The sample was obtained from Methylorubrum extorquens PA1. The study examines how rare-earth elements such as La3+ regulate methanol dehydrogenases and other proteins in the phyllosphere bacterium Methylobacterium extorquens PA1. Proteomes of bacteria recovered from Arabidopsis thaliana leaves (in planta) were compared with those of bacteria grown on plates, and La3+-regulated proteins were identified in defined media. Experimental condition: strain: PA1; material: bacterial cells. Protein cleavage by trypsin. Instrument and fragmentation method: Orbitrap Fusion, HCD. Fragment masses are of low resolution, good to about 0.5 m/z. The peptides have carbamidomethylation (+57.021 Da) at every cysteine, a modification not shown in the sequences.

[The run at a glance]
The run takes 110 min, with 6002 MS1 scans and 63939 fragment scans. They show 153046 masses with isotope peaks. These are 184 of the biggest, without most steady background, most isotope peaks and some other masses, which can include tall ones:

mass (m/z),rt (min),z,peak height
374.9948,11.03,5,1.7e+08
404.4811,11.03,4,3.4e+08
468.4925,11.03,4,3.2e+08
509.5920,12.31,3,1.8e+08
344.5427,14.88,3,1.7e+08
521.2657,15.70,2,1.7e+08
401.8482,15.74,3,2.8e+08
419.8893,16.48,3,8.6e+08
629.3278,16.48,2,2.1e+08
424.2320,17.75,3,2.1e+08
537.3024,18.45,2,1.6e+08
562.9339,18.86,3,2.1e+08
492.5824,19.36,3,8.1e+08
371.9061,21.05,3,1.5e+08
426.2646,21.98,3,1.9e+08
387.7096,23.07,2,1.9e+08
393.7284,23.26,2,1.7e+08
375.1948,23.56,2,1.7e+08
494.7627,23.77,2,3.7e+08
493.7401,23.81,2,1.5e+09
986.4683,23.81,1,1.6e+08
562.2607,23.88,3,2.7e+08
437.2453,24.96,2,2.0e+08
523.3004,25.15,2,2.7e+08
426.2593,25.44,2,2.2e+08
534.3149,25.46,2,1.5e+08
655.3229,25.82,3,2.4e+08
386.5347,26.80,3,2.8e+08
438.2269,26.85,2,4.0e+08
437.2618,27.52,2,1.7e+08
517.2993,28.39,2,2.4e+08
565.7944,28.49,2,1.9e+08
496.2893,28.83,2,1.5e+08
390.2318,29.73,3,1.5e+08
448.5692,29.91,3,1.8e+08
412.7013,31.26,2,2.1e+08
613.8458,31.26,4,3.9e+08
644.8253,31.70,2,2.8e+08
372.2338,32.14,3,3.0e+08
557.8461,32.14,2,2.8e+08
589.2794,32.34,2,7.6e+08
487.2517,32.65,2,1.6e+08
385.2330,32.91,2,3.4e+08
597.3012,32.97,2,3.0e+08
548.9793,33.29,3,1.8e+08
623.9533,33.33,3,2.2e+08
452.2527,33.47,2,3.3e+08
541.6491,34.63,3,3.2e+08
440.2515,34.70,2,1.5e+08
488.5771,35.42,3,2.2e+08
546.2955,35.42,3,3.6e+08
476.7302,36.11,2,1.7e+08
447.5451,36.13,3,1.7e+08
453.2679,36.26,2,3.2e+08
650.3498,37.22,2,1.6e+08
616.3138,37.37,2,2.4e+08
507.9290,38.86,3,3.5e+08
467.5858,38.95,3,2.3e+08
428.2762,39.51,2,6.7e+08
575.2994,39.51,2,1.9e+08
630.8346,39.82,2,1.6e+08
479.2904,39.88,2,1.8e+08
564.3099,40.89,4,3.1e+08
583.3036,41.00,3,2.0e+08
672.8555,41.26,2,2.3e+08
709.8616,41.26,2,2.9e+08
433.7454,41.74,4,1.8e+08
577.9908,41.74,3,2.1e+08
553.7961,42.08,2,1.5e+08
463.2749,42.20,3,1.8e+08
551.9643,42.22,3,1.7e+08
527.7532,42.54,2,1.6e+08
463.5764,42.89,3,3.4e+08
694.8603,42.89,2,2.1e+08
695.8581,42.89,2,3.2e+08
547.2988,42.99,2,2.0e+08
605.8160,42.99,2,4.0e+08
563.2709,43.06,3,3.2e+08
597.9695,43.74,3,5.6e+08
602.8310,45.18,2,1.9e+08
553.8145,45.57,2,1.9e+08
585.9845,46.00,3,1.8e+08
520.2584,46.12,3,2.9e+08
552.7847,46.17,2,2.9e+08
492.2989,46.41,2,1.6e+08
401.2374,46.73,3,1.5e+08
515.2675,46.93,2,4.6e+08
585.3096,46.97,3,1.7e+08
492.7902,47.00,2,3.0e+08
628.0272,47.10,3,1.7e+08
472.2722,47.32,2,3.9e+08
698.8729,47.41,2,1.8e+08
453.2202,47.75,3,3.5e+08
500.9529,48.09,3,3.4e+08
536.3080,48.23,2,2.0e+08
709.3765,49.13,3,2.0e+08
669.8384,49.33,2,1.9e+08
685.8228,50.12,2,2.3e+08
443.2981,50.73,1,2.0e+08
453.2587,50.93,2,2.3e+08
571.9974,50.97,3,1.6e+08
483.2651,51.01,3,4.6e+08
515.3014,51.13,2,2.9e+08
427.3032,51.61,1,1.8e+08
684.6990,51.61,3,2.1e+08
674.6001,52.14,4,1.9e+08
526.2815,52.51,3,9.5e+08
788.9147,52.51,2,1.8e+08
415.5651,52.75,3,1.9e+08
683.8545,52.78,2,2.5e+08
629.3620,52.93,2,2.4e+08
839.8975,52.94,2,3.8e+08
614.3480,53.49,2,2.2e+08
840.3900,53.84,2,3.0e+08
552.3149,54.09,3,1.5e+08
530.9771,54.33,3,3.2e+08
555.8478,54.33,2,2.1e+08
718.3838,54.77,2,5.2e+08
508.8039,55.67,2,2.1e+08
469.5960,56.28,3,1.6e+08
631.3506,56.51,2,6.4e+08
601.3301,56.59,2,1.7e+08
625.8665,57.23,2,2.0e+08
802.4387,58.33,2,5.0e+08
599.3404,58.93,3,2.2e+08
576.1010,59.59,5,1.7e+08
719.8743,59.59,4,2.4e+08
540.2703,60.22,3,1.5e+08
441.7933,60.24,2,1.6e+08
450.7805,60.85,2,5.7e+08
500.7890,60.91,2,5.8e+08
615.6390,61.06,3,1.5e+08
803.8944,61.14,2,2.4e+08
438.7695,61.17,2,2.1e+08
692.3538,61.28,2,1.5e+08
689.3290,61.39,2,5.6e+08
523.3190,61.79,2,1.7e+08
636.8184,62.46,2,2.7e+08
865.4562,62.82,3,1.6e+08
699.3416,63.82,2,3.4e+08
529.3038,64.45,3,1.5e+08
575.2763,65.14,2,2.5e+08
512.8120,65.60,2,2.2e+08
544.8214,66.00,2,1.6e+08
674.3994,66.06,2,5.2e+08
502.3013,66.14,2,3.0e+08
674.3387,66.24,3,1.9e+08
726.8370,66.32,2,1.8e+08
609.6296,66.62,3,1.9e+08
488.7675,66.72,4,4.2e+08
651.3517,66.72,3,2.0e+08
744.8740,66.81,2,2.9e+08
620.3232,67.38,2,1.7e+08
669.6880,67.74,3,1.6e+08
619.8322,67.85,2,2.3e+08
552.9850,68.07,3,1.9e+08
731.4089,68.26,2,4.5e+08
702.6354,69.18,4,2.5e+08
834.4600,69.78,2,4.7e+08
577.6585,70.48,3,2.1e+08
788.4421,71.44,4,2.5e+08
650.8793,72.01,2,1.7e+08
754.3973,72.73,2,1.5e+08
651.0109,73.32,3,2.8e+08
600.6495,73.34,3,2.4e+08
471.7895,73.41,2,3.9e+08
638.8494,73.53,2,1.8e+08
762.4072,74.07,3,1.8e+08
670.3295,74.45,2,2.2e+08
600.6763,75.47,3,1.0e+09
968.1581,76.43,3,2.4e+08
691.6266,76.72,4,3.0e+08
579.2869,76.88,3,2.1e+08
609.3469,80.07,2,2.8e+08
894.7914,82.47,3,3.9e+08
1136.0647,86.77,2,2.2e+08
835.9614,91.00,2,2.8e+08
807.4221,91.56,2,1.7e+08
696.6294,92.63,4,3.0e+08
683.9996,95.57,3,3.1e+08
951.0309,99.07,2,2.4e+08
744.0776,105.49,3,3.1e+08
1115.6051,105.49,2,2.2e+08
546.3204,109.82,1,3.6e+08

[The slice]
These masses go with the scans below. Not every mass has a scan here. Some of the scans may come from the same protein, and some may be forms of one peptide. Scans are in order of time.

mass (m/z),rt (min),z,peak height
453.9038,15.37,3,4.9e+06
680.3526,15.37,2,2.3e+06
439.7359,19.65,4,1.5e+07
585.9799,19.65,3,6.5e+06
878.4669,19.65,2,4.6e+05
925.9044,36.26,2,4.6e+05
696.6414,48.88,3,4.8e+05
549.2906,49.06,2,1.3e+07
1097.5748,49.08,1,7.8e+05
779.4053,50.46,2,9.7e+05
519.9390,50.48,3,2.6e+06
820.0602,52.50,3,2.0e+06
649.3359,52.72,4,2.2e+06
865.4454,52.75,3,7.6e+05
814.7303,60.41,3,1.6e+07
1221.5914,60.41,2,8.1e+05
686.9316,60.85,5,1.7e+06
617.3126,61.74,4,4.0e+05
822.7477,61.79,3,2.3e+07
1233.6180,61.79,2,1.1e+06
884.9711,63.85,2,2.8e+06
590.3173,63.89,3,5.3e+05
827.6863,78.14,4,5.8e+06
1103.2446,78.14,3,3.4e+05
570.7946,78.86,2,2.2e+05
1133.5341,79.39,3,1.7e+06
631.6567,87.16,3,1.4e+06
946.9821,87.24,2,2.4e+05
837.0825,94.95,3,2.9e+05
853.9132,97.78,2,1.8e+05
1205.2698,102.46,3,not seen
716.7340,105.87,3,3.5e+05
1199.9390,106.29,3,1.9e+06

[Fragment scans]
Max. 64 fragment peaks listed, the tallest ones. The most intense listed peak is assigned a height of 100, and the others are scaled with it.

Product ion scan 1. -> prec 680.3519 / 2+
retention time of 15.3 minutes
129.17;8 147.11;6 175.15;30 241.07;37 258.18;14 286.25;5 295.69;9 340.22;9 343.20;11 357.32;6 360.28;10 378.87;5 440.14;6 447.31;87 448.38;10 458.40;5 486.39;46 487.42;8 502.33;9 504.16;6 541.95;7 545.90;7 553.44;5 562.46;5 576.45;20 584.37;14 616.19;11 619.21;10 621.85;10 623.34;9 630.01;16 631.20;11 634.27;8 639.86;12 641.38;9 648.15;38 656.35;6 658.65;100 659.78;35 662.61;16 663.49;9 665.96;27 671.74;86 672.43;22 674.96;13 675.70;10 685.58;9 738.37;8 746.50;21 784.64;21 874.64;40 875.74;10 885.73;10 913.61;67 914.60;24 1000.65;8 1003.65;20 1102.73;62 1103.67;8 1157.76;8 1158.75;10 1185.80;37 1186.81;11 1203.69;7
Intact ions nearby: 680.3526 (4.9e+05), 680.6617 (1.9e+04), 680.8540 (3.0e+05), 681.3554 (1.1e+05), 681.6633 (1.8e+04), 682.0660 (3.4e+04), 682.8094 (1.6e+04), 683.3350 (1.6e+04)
Candidate: TRVEQAVESGQR [confident]
Source protein: L,D-transpeptidase family protein (KEC54_08040, A0A1P8QIM4, Methylorubrum extorquens)
Peak labels: 175.15 y1+ | 258.18 b2+ | 286.25 y2-NH3+ | 340.22 b3-NH3+ | 357.32 b3+ | 360.28 y3+ | 447.31 y4+ | 448.38 y4+ M+1 | 458.40 a4+ | 486.39 b4+ | 487.42 b4+ M+1 | 502.33 y9++ | 576.45 y5+ | 630.01 y11++ | 671.74 precursor-H2O++ | 675.70 y6+ | 685.58 b6+ | 746.50 y7+ | 784.64 b7+ | 874.64 y8+ | 875.74 y8+ M+1 | 913.61 b8+ | 914.60 b8+ M+1 | 1000.65 b9+ | 1003.65 y9+ | 1102.73 y10+ | 1103.67 y10+ M+1 | 1157.76 a11+ | 1185.80 b11+ | 1186.81 b11+ M+1

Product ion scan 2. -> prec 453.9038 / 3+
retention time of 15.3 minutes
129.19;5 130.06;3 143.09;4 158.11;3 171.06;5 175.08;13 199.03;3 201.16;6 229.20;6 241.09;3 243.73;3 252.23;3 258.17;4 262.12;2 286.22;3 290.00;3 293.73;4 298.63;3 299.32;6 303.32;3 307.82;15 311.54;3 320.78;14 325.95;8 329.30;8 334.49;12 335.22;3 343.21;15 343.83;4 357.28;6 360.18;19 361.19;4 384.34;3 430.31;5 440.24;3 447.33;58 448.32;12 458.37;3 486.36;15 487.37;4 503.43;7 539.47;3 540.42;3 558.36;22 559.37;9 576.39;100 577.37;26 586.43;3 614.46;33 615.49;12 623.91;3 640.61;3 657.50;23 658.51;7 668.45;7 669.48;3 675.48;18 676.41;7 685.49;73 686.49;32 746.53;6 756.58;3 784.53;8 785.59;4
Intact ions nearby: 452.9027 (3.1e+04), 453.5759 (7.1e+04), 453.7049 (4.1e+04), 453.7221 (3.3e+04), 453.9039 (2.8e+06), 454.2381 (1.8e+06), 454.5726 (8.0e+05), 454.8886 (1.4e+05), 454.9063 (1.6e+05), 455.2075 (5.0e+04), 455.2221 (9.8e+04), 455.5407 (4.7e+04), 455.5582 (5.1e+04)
Same neutral mass as scan 1, in a different charge state and at about the same time. Recurring here: scan 1's b6+, b7+, y1+, y3+, y4+, y5+, y6+ and y7+.
Candidate: TRVEQAVESGQR [confident]
Source protein: L,D-transpeptidase family protein (KEC54_08040, A0A1P8QIM4, Methylorubrum extorquens)
Peak labels: 175.08 y1+ | 258.17 b2+ | 286.22 y2-NH3+ | 303.32 y2+ | 307.82 b5++ | 334.49 b6-H2O++ | 343.21 y3-NH3+ or b6++ | 357.28 b3+ | 360.18 y3+ | 361.19 y3+ M+1 | 430.31 y4-NH3+ | 447.33 y4+ | 448.32 y4+ M+1 | 486.36 b4+ | 487.37 b4+ M+1 | 558.36 y5-H2O+ | 576.39 y5+ | 577.37 y5+ M+1 | 614.46 b5+ | 615.49 b5+ M+1 | 657.50 a6+ or y6-H2O+ | 675.48 y6+ | 676.41 y6+ M+1 | 685.49 b6+ | 686.49 b6+ M+1 | 746.53 y7+ | 784.53 b7+ | 785.59 b7+ M+1

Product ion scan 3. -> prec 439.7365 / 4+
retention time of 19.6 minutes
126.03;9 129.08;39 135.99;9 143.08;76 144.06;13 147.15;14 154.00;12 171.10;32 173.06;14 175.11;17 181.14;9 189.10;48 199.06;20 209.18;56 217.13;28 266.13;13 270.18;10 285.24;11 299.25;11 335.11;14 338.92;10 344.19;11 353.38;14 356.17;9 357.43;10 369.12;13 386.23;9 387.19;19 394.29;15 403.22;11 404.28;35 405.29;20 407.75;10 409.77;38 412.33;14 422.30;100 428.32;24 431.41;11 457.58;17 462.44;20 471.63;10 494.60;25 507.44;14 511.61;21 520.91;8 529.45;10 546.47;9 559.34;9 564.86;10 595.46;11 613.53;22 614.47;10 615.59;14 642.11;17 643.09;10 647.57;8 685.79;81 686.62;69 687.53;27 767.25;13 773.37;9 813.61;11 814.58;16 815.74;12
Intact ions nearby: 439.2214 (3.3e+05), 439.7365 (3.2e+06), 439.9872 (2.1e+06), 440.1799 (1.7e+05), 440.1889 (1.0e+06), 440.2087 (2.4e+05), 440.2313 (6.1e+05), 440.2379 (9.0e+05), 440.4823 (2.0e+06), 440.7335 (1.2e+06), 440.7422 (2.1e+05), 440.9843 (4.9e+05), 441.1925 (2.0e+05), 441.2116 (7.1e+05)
Candidate: AVSESGPDAKKPTALER [confident]
Source protein: Catalase-related peroxidase (KEC54_13030, A0AAX3WPH9, Methylorubrum extorquens)
Peak labels: 143.08 a2+ | 171.10 b2+ | 175.11 y1+ | 209.18 y3++ | 387.19 b4+ | 407.75 b9++ or y7++ | 507.44 y9++ | 564.86 y10++ | 613.53 y11++ | 642.11 y12++ | 685.79 y13++ | 814.58 y7+

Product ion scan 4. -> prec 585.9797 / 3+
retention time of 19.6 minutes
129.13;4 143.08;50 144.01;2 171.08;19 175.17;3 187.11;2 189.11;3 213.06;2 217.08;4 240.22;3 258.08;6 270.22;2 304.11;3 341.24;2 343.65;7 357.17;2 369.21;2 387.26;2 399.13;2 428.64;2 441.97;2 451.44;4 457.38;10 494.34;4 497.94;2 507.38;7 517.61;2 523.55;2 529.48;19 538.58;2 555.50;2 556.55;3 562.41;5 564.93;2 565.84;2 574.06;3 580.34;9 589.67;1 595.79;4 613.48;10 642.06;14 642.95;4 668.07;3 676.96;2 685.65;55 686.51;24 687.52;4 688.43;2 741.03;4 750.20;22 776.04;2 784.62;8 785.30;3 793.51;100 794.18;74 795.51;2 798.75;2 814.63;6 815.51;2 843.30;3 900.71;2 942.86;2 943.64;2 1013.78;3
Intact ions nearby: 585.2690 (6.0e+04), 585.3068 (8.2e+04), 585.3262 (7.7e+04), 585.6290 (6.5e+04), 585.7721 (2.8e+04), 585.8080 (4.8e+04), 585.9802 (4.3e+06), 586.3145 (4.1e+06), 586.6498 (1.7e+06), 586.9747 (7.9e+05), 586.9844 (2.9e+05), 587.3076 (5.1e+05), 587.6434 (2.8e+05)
Same neutral mass as scan 3, in a different charge state and at about the same time. Shared peaks include that scan's b2+, y1+, y9++, y11++, y12++ and y13++.
Candidate: AVSESGPDAKKPTALER [confident]
Source protein: Catalase-related peroxidase (KEC54_13030, A0AAX3WPH9, Methylorubrum extorquens)
Peak labels: 143.08 a2+ | 171.08 b2+ | 175.17 y1+ | 240.22 b3-H2O+ | 457.38 y13+++ or b5-NH3+ | 507.38 y9++ | 529.48 y15+++ | 580.34 precursor-H2O+++ | 613.48 y11++ | 642.06 y12++ | 685.65 y13++ | 750.20 y14++ | 793.51 y15++ | 843.30 y16++ | 942.86 y8+ | 1013.78 y9+

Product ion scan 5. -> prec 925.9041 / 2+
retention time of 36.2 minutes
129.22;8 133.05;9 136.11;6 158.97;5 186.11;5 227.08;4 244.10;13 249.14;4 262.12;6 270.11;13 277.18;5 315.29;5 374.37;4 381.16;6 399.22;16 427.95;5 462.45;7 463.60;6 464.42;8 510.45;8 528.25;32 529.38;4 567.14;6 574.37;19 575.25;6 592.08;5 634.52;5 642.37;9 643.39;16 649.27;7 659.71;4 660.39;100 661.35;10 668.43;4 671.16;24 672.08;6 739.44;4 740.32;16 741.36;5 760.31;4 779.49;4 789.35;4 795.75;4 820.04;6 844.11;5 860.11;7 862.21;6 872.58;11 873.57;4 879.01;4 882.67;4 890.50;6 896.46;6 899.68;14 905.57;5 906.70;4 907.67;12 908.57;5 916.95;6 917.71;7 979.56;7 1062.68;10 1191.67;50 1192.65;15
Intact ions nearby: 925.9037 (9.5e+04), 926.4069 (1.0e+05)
Candidate: SAASTRPEVYEPGDEEN [confident]
Source protein: L,D-transpeptidase family protein (KEC54_08040, A0A1P8QIM4, Methylorubrum extorquens)
Peak labels: 133.05 y1+ | 136.11 Y immonium | 244.10 y2-H2O+ | 262.12 y2+ | 574.37 b6+ | 575.25 b6+ M+1 | 642.37 y6-H2O+ | 643.39 a7+ or y6-NH3+ | 660.39 y6+ | 661.35 y6+ M+1 | 671.16 b7+ | 672.08 b7+ M+1 | 789.35 y7+ | 899.68 b9+ | 916.95 precursor-H2O++ | 1062.68 b10+ | 1191.67 b11+ | 1192.65 b11+ M+1

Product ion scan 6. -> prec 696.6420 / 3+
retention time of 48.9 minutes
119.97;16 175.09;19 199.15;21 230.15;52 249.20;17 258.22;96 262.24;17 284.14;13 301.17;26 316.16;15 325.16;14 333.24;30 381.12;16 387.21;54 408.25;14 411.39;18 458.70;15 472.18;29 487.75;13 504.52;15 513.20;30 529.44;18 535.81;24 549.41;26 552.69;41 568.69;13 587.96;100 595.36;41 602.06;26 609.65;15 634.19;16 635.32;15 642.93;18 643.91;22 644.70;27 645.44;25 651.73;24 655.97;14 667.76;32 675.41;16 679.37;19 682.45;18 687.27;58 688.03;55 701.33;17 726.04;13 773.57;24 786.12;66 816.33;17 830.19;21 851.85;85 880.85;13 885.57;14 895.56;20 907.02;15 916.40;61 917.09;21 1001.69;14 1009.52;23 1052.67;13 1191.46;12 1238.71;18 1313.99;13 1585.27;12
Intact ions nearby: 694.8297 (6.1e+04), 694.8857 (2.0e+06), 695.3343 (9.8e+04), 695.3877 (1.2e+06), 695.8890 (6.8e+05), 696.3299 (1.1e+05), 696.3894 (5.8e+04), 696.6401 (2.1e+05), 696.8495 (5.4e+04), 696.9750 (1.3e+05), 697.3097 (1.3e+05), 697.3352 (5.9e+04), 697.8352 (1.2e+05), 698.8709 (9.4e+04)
Candidate: AWEMPDGEAAEREAPDSRA [probable]
Source protein: Uncharacterized protein (BK022_22425, A0A1S1P1I1, Methylorubrum extorquens)
Peak labels: 230.15 a2+ | 258.22 b2+ | 316.16 y3-NH3+ | 333.24 y3+ | 387.21 b3+ | 651.73 y12++ | 786.12 y15++ | 851.85 y16++ | 907.02 y17-H2O++ | 916.40 b8+

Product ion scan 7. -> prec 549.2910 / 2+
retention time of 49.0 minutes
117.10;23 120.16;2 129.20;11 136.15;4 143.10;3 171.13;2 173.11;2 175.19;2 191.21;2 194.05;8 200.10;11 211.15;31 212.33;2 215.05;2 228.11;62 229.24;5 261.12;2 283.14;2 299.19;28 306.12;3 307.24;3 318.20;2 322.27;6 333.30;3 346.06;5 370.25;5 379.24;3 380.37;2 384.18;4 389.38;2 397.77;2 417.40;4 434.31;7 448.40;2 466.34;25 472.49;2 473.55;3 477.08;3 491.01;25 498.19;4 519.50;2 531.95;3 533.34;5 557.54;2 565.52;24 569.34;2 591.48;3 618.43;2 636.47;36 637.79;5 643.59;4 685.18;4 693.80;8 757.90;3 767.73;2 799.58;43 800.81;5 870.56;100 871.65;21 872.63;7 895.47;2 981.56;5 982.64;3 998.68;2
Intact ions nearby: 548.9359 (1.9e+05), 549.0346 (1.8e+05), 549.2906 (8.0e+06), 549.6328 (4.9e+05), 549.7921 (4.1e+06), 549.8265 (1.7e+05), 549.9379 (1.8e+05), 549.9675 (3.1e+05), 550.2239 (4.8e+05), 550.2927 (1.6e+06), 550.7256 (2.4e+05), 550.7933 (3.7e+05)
Candidate: VQAYAVSFGR [confident]
Source protein: Catalase-related peroxidase (KEC54_13030, A0AAX3WPH9, Methylorubrum extorquens)
Peak labels: 120.16 F immonium | 136.15 Y immonium | 175.19 y1+ | 200.10 a2+ | 211.15 b2-NH3+ | 228.11 b2+ | 299.19 b3+ | 379.24 y3+ | 434.31 a4+ | 448.40 y4-H2O+ | 466.34 y4+ | 491.01 y9-H2O++ | 533.34 b5+ | 565.52 y5+ | 618.43 y6-H2O+ | 636.47 y6+ | 799.58 y7+ | 870.56 y8+ | 871.65 y8+ M+1 | 981.56 y9-NH3+ | 982.64 y9-NH3+ M+1 | 998.68 y9+

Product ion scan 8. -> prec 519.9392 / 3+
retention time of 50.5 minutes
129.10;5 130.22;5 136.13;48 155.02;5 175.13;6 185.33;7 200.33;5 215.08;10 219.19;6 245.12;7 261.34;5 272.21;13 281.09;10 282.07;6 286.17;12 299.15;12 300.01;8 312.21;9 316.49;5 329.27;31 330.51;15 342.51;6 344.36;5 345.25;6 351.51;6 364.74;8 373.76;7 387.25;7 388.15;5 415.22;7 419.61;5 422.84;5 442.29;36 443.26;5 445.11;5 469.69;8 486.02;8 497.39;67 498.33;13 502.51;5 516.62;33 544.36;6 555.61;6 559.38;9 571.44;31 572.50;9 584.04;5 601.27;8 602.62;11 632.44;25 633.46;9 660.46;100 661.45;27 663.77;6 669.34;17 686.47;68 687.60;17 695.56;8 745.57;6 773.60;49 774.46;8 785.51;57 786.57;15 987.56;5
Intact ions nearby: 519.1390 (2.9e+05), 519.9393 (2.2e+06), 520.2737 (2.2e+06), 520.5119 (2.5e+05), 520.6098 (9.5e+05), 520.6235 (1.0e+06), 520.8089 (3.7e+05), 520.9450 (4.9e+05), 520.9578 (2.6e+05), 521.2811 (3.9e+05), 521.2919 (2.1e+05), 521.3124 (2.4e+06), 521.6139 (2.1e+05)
Candidate: REPNYLVDEIGPR [confident]
Source protein: Catalase-related peroxidase (KEC54_13030, A0AAX3WPH9, Methylorubrum extorquens)
Peak labels: 136.13 Y immonium | 175.13 y1+ | 272.21 y2+ | 286.17 b2+ | 312.21 y3-NH3+ | 329.27 y3+ | 387.25 b6++ | 442.29 y4+ | 443.26 y4+ M+1 | 497.39 b4+ | 498.33 b4+ M+1 | 571.44 y5+ | 572.50 y5+ M+1 | 632.44 a5+ | 660.46 b5+ | 661.45 b5+ M+1 | 686.47 y6+ | 687.60 y6+ M+1 | 773.60 b6+ | 774.46 b6+ M+1 | 785.51 y7+ | 786.57 y7+ M+1 | 987.56 b8+

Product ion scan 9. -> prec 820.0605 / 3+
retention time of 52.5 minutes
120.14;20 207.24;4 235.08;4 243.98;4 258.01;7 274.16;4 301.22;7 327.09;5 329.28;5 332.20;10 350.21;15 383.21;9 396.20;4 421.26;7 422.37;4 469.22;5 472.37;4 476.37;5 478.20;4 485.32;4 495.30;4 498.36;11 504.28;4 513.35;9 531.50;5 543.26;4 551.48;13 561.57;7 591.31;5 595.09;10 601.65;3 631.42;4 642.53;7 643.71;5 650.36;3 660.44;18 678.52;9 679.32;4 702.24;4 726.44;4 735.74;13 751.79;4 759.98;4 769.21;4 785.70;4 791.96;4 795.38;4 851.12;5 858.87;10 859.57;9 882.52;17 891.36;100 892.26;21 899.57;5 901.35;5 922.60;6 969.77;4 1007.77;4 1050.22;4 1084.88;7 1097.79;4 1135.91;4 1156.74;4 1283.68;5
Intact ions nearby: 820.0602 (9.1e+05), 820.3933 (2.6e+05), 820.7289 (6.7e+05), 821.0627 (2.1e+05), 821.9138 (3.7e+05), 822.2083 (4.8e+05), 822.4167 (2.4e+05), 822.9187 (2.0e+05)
Candidate: FSDATGVPTIADGAANANPHGM(ox)SLK [confident]
Source protein: Catalase-related peroxidase (KEC54_13030, A0AAX3WPH9, Methylorubrum extorquens)
Peak labels: 120.14 F immonium | 207.24 a2+ | 329.28 y3-H2O+ | 332.20 b3-H2O+ | 350.21 b3+ | 421.26 b4+ | 476.37 y4-H2O+ | 504.28 b5-H2O+ | 551.48 y5+ | 642.53 y13++ | 660.44 b7-H2O+ | 678.52 b7+ | 679.32 b7+ M+1 | 735.74 y15++ | 785.70 y7+ | 791.96 y16++ | 859.57 b9-NH3+ | 891.36 y18++ | 899.57 y8+ | 1084.88 y10+ | 1283.68 y13+

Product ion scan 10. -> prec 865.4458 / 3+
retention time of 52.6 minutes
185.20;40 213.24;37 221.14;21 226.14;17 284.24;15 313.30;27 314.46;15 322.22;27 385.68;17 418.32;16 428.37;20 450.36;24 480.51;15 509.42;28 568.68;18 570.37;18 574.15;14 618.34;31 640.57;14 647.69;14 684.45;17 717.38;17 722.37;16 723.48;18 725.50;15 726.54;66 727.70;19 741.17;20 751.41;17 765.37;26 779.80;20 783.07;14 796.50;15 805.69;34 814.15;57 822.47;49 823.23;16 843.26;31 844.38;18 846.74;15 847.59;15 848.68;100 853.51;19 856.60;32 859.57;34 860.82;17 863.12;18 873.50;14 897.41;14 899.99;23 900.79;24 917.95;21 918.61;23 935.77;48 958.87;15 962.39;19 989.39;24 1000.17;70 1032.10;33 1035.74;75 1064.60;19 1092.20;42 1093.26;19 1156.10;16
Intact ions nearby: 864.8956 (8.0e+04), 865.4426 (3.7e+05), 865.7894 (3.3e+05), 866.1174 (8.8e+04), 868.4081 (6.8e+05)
Candidate: VLAQLAEAGDPTNDATKPWPESRK [confident]
Source protein: Catalase-related peroxidase (KEC54_13030, A0AAX3WPH9, Methylorubrum extorquens)
Peak labels: 185.20 a2+ | 213.24 b2+ | 284.24 b3+ | 450.36 y7++ | 725.50 b7+ | 796.50 b8+ | 814.15 y14++ | 848.68 b17++ | 853.51 b9+ | 859.57 precursor-H2O+++ | 897.41 b18++ | 899.99 y16++ | 935.77 y17++ | 1000.17 y18++ | 1035.74 y19++ | 1092.20 y20++ | 1156.10 y21++

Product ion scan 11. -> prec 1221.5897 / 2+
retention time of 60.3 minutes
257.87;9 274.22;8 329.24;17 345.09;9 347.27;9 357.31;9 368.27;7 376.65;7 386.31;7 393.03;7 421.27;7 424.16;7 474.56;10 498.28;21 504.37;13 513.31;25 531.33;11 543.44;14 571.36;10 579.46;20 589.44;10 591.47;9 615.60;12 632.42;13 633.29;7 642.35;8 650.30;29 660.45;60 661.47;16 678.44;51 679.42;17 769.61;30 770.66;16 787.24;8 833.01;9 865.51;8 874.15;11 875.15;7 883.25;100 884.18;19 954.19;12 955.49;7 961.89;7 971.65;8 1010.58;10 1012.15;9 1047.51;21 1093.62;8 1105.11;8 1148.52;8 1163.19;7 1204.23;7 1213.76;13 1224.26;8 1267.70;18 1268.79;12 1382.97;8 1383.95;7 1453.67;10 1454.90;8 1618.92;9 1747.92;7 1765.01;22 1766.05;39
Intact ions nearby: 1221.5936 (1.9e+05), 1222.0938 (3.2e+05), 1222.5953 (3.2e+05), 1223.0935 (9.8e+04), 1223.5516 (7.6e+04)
Against scan 9, this peptide measures about 15.99 Da lighter. Shared peaks include scan 9's b4+ and b7+. Shifted by that mass, divided by the ion's charge: scan 9's y7+ to 769.61, y13+ to 1267.70, y18++ to 883.25.
Candidate: FSDATGVPTIADGAANANPHGMSLK [confident]
Source protein: Catalase-related peroxidase (KEC54_13030, A0AAX3WPH9, Methylorubrum extorquens)
Peak labels: 329.24 y3-H2O+ | 347.27 y3+ | 421.27 b4+ | 504.37 b5-H2O+ | 579.46 b6+ | 650.30 a7+ | 660.45 b7-H2O+ | 661.47 b7-H2O+ M+1 | 678.44 b7+ | 679.42 b7+ M+1 | 769.61 y7+ | 770.66 y7+ M+1 | 865.51 y8-H2O+ | 874.15 y18-H2O++ | 883.25 y18++ | 971.65 b10-H2O+ | 1047.51 y22++ | 1148.52 y24++ or b24++ | 1267.70 y13+ | 1268.79 y13+ M+1 | 1382.97 y14+ | 1383.95 y14+ M+1 | 1453.67 y15+ | 1747.92 y18-NH3+ | 1765.01 y18+

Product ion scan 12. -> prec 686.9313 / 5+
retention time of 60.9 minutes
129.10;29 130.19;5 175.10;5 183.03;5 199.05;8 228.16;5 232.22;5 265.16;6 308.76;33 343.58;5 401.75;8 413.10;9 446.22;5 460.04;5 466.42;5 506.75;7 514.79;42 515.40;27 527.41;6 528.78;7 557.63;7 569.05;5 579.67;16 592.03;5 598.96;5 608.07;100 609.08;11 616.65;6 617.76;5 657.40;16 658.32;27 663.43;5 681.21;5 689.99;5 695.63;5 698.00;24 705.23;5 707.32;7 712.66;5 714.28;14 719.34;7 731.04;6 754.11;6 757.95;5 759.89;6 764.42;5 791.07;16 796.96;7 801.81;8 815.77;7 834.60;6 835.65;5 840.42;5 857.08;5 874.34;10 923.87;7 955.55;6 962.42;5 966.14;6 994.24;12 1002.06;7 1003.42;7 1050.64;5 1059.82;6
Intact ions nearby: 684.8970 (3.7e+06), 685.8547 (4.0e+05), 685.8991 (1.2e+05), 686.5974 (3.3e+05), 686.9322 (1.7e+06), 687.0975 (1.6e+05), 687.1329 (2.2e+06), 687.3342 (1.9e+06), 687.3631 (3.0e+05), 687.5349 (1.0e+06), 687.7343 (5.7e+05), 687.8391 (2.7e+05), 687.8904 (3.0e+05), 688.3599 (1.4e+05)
Candidate: unidentified

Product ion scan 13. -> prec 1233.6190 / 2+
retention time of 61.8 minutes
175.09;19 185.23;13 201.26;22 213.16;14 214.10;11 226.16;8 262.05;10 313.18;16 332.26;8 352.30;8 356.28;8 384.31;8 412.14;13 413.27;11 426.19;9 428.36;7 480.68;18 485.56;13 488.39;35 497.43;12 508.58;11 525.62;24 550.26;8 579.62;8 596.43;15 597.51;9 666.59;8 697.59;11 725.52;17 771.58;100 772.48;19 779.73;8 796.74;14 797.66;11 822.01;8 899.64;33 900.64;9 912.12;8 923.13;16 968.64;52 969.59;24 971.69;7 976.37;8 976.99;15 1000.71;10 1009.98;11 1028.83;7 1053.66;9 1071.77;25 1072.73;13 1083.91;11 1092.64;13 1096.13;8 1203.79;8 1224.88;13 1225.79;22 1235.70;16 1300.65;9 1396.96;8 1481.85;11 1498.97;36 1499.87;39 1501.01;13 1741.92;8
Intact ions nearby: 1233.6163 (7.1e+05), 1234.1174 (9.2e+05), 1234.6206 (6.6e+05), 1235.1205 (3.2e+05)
Relative to scan 10, the neutral mass is about 128.09 Da lighter. The peaks in common include that scan's b2+, b7+ and b8+. Moved by the same mass, divided by the ion's charge: that scan's y19++ to 971.69 (y18++ here).
Candidate: VLAQLAEAGDPTNDATKPWPESR [confident]
Source protein: Catalase-related peroxidase (KEC54_13030, A0AAX3WPH9, Methylorubrum extorquens)
Peak labels: 175.09 y1+ | 185.23 a2+ | 213.16 b2+ | 262.05 y2+ | 384.31 a4+ | 412.14 b4+ | 488.39 y4+ | 497.43 a5+ | 508.58 b5-NH3+ | 525.62 b5+ | 579.62 b6-NH3+ | 596.43 b6+ | 697.59 a7+ | 725.52 b7+ | 771.58 y6+ | 772.48 y6+ M+1 | 779.73 b8-NH3+ | 796.74 b8+ | 899.64 y7+ | 900.64 y7+ M+1 | 968.64 b10+ | 969.59 b10+ M+1 | 971.69 y18++ | 1000.71 y8+ | 1053.66 y9-H2O+ | 1071.77 y9+ | 1072.73 y9+ M+1 | 1224.88 precursor-H2O++ | 1300.65 y11+ | 1481.85 y13-NH3+ | 1498.97 y13+ | 1499.87 y13+ M+1 | 1741.92 y16+

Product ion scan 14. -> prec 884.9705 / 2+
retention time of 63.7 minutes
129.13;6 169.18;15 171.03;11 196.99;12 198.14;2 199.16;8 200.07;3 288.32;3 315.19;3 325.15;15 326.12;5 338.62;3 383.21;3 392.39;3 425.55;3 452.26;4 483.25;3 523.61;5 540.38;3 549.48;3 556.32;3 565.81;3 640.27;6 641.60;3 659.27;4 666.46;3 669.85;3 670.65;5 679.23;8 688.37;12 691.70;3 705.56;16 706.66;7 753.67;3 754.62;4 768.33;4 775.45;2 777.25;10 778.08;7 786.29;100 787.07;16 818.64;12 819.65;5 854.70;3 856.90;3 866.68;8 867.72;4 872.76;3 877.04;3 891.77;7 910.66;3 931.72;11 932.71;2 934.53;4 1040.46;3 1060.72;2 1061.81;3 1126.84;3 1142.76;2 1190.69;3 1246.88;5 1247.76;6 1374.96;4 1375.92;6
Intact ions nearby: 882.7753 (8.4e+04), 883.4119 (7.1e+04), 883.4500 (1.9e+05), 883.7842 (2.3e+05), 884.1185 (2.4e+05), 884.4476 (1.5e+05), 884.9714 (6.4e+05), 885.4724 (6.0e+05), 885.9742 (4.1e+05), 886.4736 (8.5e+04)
Candidate: VVPVQGEEILSAEEAAK [probable]
Source protein: Catalase-related peroxidase (KEC54_13030, A0AAX3WPH9, Methylorubrum extorquens)
Peak labels: 199.16 b2+ | 523.61 b5+ | 691.70 b7-H2O+ | 705.56 y7+ | 706.66 y7+ M+1 | 777.25 y15-H2O++ | 786.29 y15++ | 818.64 y8+ | 819.65 y8+ M+1 | 931.72 y9+ | 932.71 y9+ M+1 | 934.53 b9-NH3+ | 1060.72 y10+ | 1246.88 y12+ | 1374.96 y13+

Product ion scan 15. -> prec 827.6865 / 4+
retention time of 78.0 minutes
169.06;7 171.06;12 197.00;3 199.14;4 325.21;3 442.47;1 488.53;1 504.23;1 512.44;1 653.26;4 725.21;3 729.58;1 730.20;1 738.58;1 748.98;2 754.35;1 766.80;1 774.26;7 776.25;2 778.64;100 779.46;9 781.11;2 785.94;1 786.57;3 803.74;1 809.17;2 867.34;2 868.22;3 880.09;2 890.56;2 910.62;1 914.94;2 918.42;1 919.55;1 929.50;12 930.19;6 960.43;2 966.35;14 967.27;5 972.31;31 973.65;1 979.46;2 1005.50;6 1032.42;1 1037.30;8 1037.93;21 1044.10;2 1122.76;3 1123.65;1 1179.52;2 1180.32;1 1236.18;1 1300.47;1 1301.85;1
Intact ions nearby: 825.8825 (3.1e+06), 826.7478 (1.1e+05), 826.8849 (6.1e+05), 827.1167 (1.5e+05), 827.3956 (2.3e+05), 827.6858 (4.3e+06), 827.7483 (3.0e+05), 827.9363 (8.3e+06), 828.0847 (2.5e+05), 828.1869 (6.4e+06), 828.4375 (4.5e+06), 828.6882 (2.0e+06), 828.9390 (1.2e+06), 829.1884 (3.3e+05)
Candidate: VVPVQGEEILSAEEAAKREPNYLVDEIGPR [probable]
Source protein: Catalase-related peroxidase (KEC54_13030, A0AAX3WPH9, Methylorubrum extorquens)
Peak labels: 171.06 a2+ | 199.14 b2+ | 653.26 y17+++ | 776.25 b15++ | 786.57 y21+++ | 929.50 y25+++ | 972.31 y26+++ | 1037.30 y28+++ | 1122.76 y20++ | 1179.52 y21++

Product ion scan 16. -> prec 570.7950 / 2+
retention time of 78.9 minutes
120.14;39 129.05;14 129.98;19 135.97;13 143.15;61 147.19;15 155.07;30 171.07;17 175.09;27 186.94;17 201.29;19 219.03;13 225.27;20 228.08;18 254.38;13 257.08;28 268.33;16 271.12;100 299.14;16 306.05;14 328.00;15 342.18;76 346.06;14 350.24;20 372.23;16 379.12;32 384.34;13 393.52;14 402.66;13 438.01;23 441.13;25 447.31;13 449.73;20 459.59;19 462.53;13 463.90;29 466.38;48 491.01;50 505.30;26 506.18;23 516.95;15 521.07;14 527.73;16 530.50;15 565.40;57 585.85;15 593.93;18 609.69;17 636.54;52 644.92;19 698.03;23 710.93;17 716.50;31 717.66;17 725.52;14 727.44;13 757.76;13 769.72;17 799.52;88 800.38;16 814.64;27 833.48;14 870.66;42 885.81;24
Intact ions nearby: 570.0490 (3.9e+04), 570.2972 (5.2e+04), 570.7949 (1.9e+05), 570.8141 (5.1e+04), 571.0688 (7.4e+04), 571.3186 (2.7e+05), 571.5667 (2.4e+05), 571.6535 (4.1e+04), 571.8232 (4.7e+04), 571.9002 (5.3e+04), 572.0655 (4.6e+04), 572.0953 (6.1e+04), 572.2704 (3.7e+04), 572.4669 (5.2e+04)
Relative to scan 7, the neutral mass is about 43.01 Da heavier. Shared peaks include scan 7's y1+, y3+, y4+, y5+, y6+, y7+ and y8+. Shifted by that mass: scan 7's b2+ to 271.12, b3+ to 342.18.
Candidate: (carb)-VQAYAVSFGR [probable]
Source protein: Catalase-related peroxidase (KEC54_13030, A0AAX3WPH9, Methylorubrum extorquens)
Peak labels: 120.14 F immonium | 135.97 Y immonium | 143.15 b1+ | 175.09 y1+ | 271.12 b2+ | 342.18 b3+ | 379.12 y3+ | 466.38 y4+ | 505.30 b4+ | 565.40 y5+ | 636.54 y6+ | 799.52 y7+ | 800.38 y7+ M+1 | 870.66 y8+

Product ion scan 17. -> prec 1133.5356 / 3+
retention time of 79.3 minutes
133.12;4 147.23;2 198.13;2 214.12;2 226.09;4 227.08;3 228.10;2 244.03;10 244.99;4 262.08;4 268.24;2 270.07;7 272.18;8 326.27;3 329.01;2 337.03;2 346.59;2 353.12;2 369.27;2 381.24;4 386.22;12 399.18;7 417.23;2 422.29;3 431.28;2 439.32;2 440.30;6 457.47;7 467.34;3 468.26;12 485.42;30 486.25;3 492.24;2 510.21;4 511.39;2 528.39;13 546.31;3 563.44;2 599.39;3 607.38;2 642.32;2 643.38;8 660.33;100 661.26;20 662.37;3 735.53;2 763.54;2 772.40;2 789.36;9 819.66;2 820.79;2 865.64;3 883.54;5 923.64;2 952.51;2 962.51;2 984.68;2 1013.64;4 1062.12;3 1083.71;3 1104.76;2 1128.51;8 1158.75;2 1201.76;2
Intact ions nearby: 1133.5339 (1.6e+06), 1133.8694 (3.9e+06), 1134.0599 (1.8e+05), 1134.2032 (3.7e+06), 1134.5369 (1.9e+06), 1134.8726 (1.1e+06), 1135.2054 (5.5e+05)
Against scan 5, the neutral mass is about 1547.79 Da heavier. Shared peaks include scan 5's y1+, y2+, y6+ and y7+.
Candidate: DGVNVPSTIEAPTPVASAASTRPEVYEPGDEEN [probable]
Source protein: L,D-transpeptidase family protein (KEC54_08040, A0A1P8QIM4, Methylorubrum extorquens)
Peak labels: 133.12 y1+ | 244.03 y2-H2O+ or a3+ | 262.08 y2+ | 272.18 b3+ | 386.22 b4+ | 467.34 b5-H2O+ | 468.26 b5-NH3+ | 485.42 b5+ | 486.25 b5+ M+1 | 546.31 y5-NH3+ | 643.38 y6-NH3+ | 660.33 y6+ | 661.26 y6+ M+1 | 789.36 y7+ | 883.54 b9+ | 1083.71 b11+

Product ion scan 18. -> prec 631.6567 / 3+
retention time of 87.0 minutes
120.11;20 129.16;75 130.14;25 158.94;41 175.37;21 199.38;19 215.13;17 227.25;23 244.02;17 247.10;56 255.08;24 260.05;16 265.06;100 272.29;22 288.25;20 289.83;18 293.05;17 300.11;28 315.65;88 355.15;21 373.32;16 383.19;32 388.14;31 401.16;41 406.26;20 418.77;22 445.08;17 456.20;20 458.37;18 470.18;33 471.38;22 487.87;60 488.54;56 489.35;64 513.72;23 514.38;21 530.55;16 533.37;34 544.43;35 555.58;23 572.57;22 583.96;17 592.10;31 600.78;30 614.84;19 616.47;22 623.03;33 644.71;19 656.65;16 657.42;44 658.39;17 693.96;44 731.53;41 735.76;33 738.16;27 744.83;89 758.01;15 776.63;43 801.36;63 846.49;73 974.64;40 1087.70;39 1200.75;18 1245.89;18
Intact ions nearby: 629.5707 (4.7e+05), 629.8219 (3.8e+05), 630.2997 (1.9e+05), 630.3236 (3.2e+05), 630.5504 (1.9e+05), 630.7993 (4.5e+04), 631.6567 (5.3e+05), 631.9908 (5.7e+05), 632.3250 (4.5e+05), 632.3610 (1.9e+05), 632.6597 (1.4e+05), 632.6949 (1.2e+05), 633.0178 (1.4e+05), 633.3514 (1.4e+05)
Candidate: EYITWLLKDTPGWDR [confident]
Source protein: L,D-transpeptidase family protein (KEC54_08040, A0A1P8QIM4, Methylorubrum extorquens)
Peak labels: 175.37 y1+ | 272.29 y2-H2O+ | 401.16 y10+++ | 406.26 b3+ | 458.37 y3-H2O+ | 487.87 y8++ | 489.35 b4-H2O+ | 533.37 y4+ | 544.43 y9++ | 600.78 y10++ | 693.96 y11++ | 731.53 y6+ | 744.83 y12++ | 801.36 y13++ | 846.49 y7+ | 974.64 y8+ | 1087.70 y9+ | 1200.75 y10+

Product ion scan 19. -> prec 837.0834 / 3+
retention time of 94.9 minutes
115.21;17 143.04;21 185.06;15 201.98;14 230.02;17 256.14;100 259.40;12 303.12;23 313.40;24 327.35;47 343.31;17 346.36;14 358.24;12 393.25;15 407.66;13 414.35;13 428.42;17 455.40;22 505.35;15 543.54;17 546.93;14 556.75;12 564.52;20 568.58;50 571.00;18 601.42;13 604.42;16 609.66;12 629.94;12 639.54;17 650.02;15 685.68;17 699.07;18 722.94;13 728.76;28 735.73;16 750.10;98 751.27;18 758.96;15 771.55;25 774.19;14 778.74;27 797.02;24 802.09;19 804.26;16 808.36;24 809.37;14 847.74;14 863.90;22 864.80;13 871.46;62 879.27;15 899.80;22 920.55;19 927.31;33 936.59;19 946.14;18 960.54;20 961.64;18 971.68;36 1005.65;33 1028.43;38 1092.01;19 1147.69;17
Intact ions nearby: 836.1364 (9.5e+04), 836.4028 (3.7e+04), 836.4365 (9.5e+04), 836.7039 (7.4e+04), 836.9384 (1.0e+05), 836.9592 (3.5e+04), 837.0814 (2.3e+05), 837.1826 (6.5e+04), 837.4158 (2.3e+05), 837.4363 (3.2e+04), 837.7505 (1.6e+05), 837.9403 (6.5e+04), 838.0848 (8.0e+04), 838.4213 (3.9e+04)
Candidate: (carb)-VLAQLAEAGDPTNDATKPWPESR [possible]
Source protein: Catalase-related peroxidase (KEC54_13030, A0AAX3WPH9, Methylorubrum extorquens), if the peptide is right
Peak labels: 115.21 a1+ | 143.04 b1+ | 256.14 b2+ | 327.35 b3+ | 455.40 b4+ | 568.58 b5+ | 639.54 b6+ | 728.76 y20+++ | 750.10 y13++ | 771.55 y6+ | 797.02 b16-H2O++ | 871.46 y16++ | 971.68 y18++ | 1028.43 y19++ | 1092.01 y20++

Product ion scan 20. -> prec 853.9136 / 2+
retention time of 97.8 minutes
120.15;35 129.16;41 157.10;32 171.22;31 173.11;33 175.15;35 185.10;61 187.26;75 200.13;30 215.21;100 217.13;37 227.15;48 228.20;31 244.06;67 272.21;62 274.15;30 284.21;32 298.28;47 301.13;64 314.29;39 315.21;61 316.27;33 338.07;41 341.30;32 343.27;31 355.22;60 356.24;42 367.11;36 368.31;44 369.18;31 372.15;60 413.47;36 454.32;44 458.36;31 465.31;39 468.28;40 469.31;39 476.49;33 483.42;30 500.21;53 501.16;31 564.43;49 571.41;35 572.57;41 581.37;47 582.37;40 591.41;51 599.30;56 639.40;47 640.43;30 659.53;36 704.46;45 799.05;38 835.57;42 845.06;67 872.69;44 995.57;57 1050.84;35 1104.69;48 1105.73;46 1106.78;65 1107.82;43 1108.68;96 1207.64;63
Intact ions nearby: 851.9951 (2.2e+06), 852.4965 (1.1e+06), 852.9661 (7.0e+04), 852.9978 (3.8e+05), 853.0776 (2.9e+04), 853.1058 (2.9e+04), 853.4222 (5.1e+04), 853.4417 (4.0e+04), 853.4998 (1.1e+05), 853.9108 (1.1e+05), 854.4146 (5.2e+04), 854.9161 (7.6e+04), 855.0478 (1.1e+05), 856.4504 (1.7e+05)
Candidate: DQGAQVLCMIDSITR [confident]
Source protein: Flagellum-specific ATP synthase (fliI, A0A1S1P2G8, Methylorubrum extorquens)
Peak labels: 157.10 y1-H2O+ | 175.15 y1+ | 244.06 b2+ | 301.13 b3+ | 372.15 b4+ | 500.21 b5+ | 591.41 y5+ | 599.30 b6+ | 704.46 y6+ | 835.57 y7+ | 845.06 precursor-H2O++ | 995.57 y8+ | 1108.68 y9+ | 1207.64 y10+

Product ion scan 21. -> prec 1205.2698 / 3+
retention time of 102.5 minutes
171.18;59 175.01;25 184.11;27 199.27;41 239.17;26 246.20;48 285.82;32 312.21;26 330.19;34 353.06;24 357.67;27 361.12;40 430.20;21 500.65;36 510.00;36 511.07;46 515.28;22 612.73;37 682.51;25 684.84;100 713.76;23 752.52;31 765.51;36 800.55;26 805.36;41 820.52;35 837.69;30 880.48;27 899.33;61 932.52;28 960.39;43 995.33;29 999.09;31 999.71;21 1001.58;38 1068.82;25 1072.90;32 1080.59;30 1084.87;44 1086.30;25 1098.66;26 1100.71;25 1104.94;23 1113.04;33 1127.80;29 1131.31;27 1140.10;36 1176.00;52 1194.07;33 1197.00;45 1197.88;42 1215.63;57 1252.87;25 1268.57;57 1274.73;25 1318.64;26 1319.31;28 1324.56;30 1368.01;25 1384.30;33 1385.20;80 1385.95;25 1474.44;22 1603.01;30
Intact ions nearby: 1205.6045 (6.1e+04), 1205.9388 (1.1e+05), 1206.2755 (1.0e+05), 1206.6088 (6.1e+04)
Candidate: VVPDSAEAEKALLFM(ox)PNALTDGIDVSDDPLIDAR [probable]
Source protein: Catalase-related peroxidase (KEC54_13030, A0AAX3WPH9, Methylorubrum extorquens)
Peak labels: 171.18 a2+ | 175.01 y1+ | 199.27 b2+ | 246.20 y2+ | 361.12 y3+ | 880.48 b9-H2O+ | 999.09 y19++ | 1001.58 y9+ | 1068.82 y30+++ | 1072.90 y20++ | 1080.59 b11-NH3+ | 1100.71 y10+ | 1215.63 y11+

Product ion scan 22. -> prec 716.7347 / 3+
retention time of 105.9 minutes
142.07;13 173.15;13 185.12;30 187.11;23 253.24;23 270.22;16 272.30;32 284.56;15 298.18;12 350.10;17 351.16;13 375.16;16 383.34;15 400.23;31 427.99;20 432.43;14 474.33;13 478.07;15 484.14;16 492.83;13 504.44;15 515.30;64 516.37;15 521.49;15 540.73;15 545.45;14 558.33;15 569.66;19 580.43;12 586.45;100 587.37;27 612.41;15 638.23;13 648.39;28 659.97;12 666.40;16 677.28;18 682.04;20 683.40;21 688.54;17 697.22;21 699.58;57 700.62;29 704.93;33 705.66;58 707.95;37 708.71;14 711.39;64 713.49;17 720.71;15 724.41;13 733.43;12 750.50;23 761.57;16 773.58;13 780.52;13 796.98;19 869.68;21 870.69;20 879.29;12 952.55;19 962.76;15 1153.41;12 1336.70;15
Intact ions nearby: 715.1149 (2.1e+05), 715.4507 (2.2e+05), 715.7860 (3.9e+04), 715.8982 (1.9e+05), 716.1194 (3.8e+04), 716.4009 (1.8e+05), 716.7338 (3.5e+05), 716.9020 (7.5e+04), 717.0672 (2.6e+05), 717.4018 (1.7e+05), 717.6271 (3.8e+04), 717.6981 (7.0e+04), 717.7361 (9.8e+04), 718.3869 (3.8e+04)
Candidate: LALLGPNALVGEMGILADQPR [confident]
Source protein: Crp/Fnr family transcriptional regulator (BK022_05100, A0A1S1P8M8, Methylorubrum extorquens)
Peak labels: 185.12 b2+ | 270.22 a3+ | 272.30 y2+ | 298.18 b3+ | 383.34 y3-NH3+ or a4+ | 400.23 y3+ | 515.30 y4+ | 516.37 y4+ M+1 | 586.45 y5+ | 587.37 y5+ M+1 | 659.97 b14-H2O++ | 699.58 y6+ | 700.62 y6+ M+1 | 733.43 b8-NH3+ | 750.50 b8+ | 869.68 y8+ or y17++ | 962.76 b10+ | 1336.70 b14+

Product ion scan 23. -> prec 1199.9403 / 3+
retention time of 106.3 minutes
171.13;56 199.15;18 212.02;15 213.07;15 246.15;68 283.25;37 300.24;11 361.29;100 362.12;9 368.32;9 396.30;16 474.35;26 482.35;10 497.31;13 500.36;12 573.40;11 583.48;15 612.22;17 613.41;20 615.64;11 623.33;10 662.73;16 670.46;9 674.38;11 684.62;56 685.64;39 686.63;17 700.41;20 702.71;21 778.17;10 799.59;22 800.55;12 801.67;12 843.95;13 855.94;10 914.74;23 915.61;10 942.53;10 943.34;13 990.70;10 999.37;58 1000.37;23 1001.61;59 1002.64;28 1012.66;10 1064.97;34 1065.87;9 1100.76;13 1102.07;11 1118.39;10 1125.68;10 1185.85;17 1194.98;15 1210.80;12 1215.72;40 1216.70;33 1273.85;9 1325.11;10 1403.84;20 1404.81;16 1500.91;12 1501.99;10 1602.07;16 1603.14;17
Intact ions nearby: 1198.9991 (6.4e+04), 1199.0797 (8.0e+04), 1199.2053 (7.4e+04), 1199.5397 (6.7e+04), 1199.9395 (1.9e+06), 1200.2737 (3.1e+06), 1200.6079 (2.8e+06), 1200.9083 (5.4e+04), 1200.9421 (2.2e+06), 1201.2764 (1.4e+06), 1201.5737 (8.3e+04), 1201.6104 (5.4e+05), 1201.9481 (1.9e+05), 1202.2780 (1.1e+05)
Compared with scan 21, this peptide measures about 15.99 Da lighter. The peaks in common include scan 21's b2+, y2+, y3+, y9+, y10+ and y11+. Moved by the same mass, divided by the ion's charge: that scan's y20++ to 1064.97.
Candidate: VVPDSAEAEKALLFMPNALTDGIDVSDDPLIDAR [confident]
Source protein: Catalase-related peroxidase (KEC54_13030, A0AAX3WPH9, Methylorubrum extorquens)
Peak labels: 171.13 a2+ | 199.15 b2+ | 246.15 y2+ | 361.29 y3+ | 362.12 y3+ M+1 | 474.35 y4+ | 662.73 b13++ | 670.46 a7+ | 684.62 y6+ | 799.59 y7+ | 800.55 y7+ M+1 | 942.53 b18++ | 999.37 b19++ or y19++ | 1001.61 y9+ | 1002.64 y9+ M+1 | 1064.97 y20++ | 1100.76 y10+ | 1185.85 y22-H2O++ | 1194.98 y22++ | 1210.80 b12+ | 1215.72 y11+ | 1216.70 y11+ M+1 | 1500.91 y14+ | 1501.99 y14+ M+1 | 1602.07 b15+ or y15+

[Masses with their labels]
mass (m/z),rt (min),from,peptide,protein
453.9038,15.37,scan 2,TRVEQAVESGQR,"L,D-transpeptidase family protein (A0A1P8QIM4)"
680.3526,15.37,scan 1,TRVEQAVESGQR,"L,D-transpeptidase family protein (A0A1P8QIM4)"
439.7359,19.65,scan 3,AVSESGPDAKKPTALER,Catalase-related peroxidase (A0AAX3WPH9)
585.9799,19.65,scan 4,AVSESGPDAKKPTALER,Catalase-related peroxidase (A0AAX3WPH9)
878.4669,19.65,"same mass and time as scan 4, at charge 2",AVSESGPDAKKPTALER,Catalase-related peroxidase (A0AAX3WPH9)
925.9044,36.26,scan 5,SAASTRPEVYEPGDEEN,"L,D-transpeptidase family protein (A0A1P8QIM4)"
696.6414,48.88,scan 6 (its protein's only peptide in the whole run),AWEMPDGEAAEREAPDSRA,Uncharacterized protein (A0A1S1P1I1) (rests on one peptide)
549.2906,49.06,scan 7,VQAYAVSFGR,Catalase-related peroxidase (A0AAX3WPH9)
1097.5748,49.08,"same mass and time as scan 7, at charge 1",VQAYAVSFGR,Catalase-related peroxidase (A0AAX3WPH9)
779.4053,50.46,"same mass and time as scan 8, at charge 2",REPNYLVDEIGPR,Catalase-related peroxidase (A0AAX3WPH9)
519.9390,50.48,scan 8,REPNYLVDEIGPR,Catalase-related peroxidase (A0AAX3WPH9)
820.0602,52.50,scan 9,FSDATGVPTIADGAANANPHGM(ox)SLK,Catalase-related peroxidase (A0AAX3WPH9)
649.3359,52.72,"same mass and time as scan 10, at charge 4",VLAQLAEAGDPTNDATKPWPESRK,Catalase-related peroxidase (A0AAX3WPH9)
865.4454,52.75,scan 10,VLAQLAEAGDPTNDATKPWPESRK,Catalase-related peroxidase (A0AAX3WPH9)
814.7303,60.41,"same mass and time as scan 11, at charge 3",FSDATGVPTIADGAANANPHGMSLK,Catalase-related peroxidase (A0AAX3WPH9)
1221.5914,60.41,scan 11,FSDATGVPTIADGAANANPHGMSLK,Catalase-related peroxidase (A0AAX3WPH9)
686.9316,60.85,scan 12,unknown,-
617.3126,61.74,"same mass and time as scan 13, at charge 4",VLAQLAEAGDPTNDATKPWPESR,Catalase-related peroxidase (A0AAX3WPH9)
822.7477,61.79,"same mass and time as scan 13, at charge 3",VLAQLAEAGDPTNDATKPWPESR,Catalase-related peroxidase (A0AAX3WPH9)
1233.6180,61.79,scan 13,VLAQLAEAGDPTNDATKPWPESR,Catalase-related peroxidase (A0AAX3WPH9)
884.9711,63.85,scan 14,VVPVQGEEILSAEEAAK,Catalase-related peroxidase (A0AAX3WPH9)
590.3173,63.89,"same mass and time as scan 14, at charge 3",VVPVQGEEILSAEEAAK,Catalase-related peroxidase (A0AAX3WPH9)
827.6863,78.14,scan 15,VVPVQGEEILSAEEAAKREPNYLVDEIGPR,Catalase-related peroxidase (A0AAX3WPH9)
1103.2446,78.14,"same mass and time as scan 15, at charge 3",VVPVQGEEILSAEEAAKREPNYLVDEIGPR,Catalase-related peroxidase (A0AAX3WPH9)
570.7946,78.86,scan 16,(carb)-VQAYAVSFGR,Catalase-related peroxidase (A0AAX3WPH9)
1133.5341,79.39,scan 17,DGVNVPSTIEAPTPVASAASTRPEVYEPGDEEN,"L,D-transpeptidase family protein (A0A1P8QIM4)"
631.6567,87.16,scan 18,EYITWLLKDTPGWDR,"L,D-transpeptidase family protein (A0A1P8QIM4)"
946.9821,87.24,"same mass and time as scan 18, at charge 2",EYITWLLKDTPGWDR,"L,D-transpeptidase family protein (A0A1P8QIM4)"
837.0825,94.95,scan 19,(carb)-VLAQLAEAGDPTNDATKPWPESR (only a guess),"Catalase-related peroxidase (A0AAX3WPH9), if the peptide is right"
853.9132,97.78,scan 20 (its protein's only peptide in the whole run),DQGAQVLCMIDSITR,fliI (rests on one peptide)
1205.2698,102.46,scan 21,VVPDSAEAEKALLFM(ox)PNALTDGIDVSDDPLIDAR,Catalase-related peroxidase (A0AAX3WPH9)
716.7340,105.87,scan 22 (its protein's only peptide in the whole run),LALLGPNALVGEMGILADQPR,Crp/Fnr family transcriptional regulator (A0A1S1P8M8) (rests on one peptide)
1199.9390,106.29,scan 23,VVPDSAEAEKALLFMPNALTDGIDVSDDPLIDAR,Catalase-related peroxidase (A0AAX3WPH9)

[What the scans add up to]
- Scans 1, 2, 5, 17 and 18: 4 peptides of L,D-transpeptidase family protein (KEC54_08040, A0A1P8QIM4, Methylorubrum extorquens). These scans cover residues 340-366 and 402-434 of its 434 residues.
- Scans 3, 4, 7, 8, 9, 10, 11, 13, 14, 15, 16, 21 and 23: 9 peptides of Catalase-related peroxidase (KEC54_13030, A0AAX3WPH9, Methylorubrum extorquens). These scans cover residues 89-113, 146-162, 210-239, 249-272 and 284-327 of its 330 residues. Scan 19 may belong here too.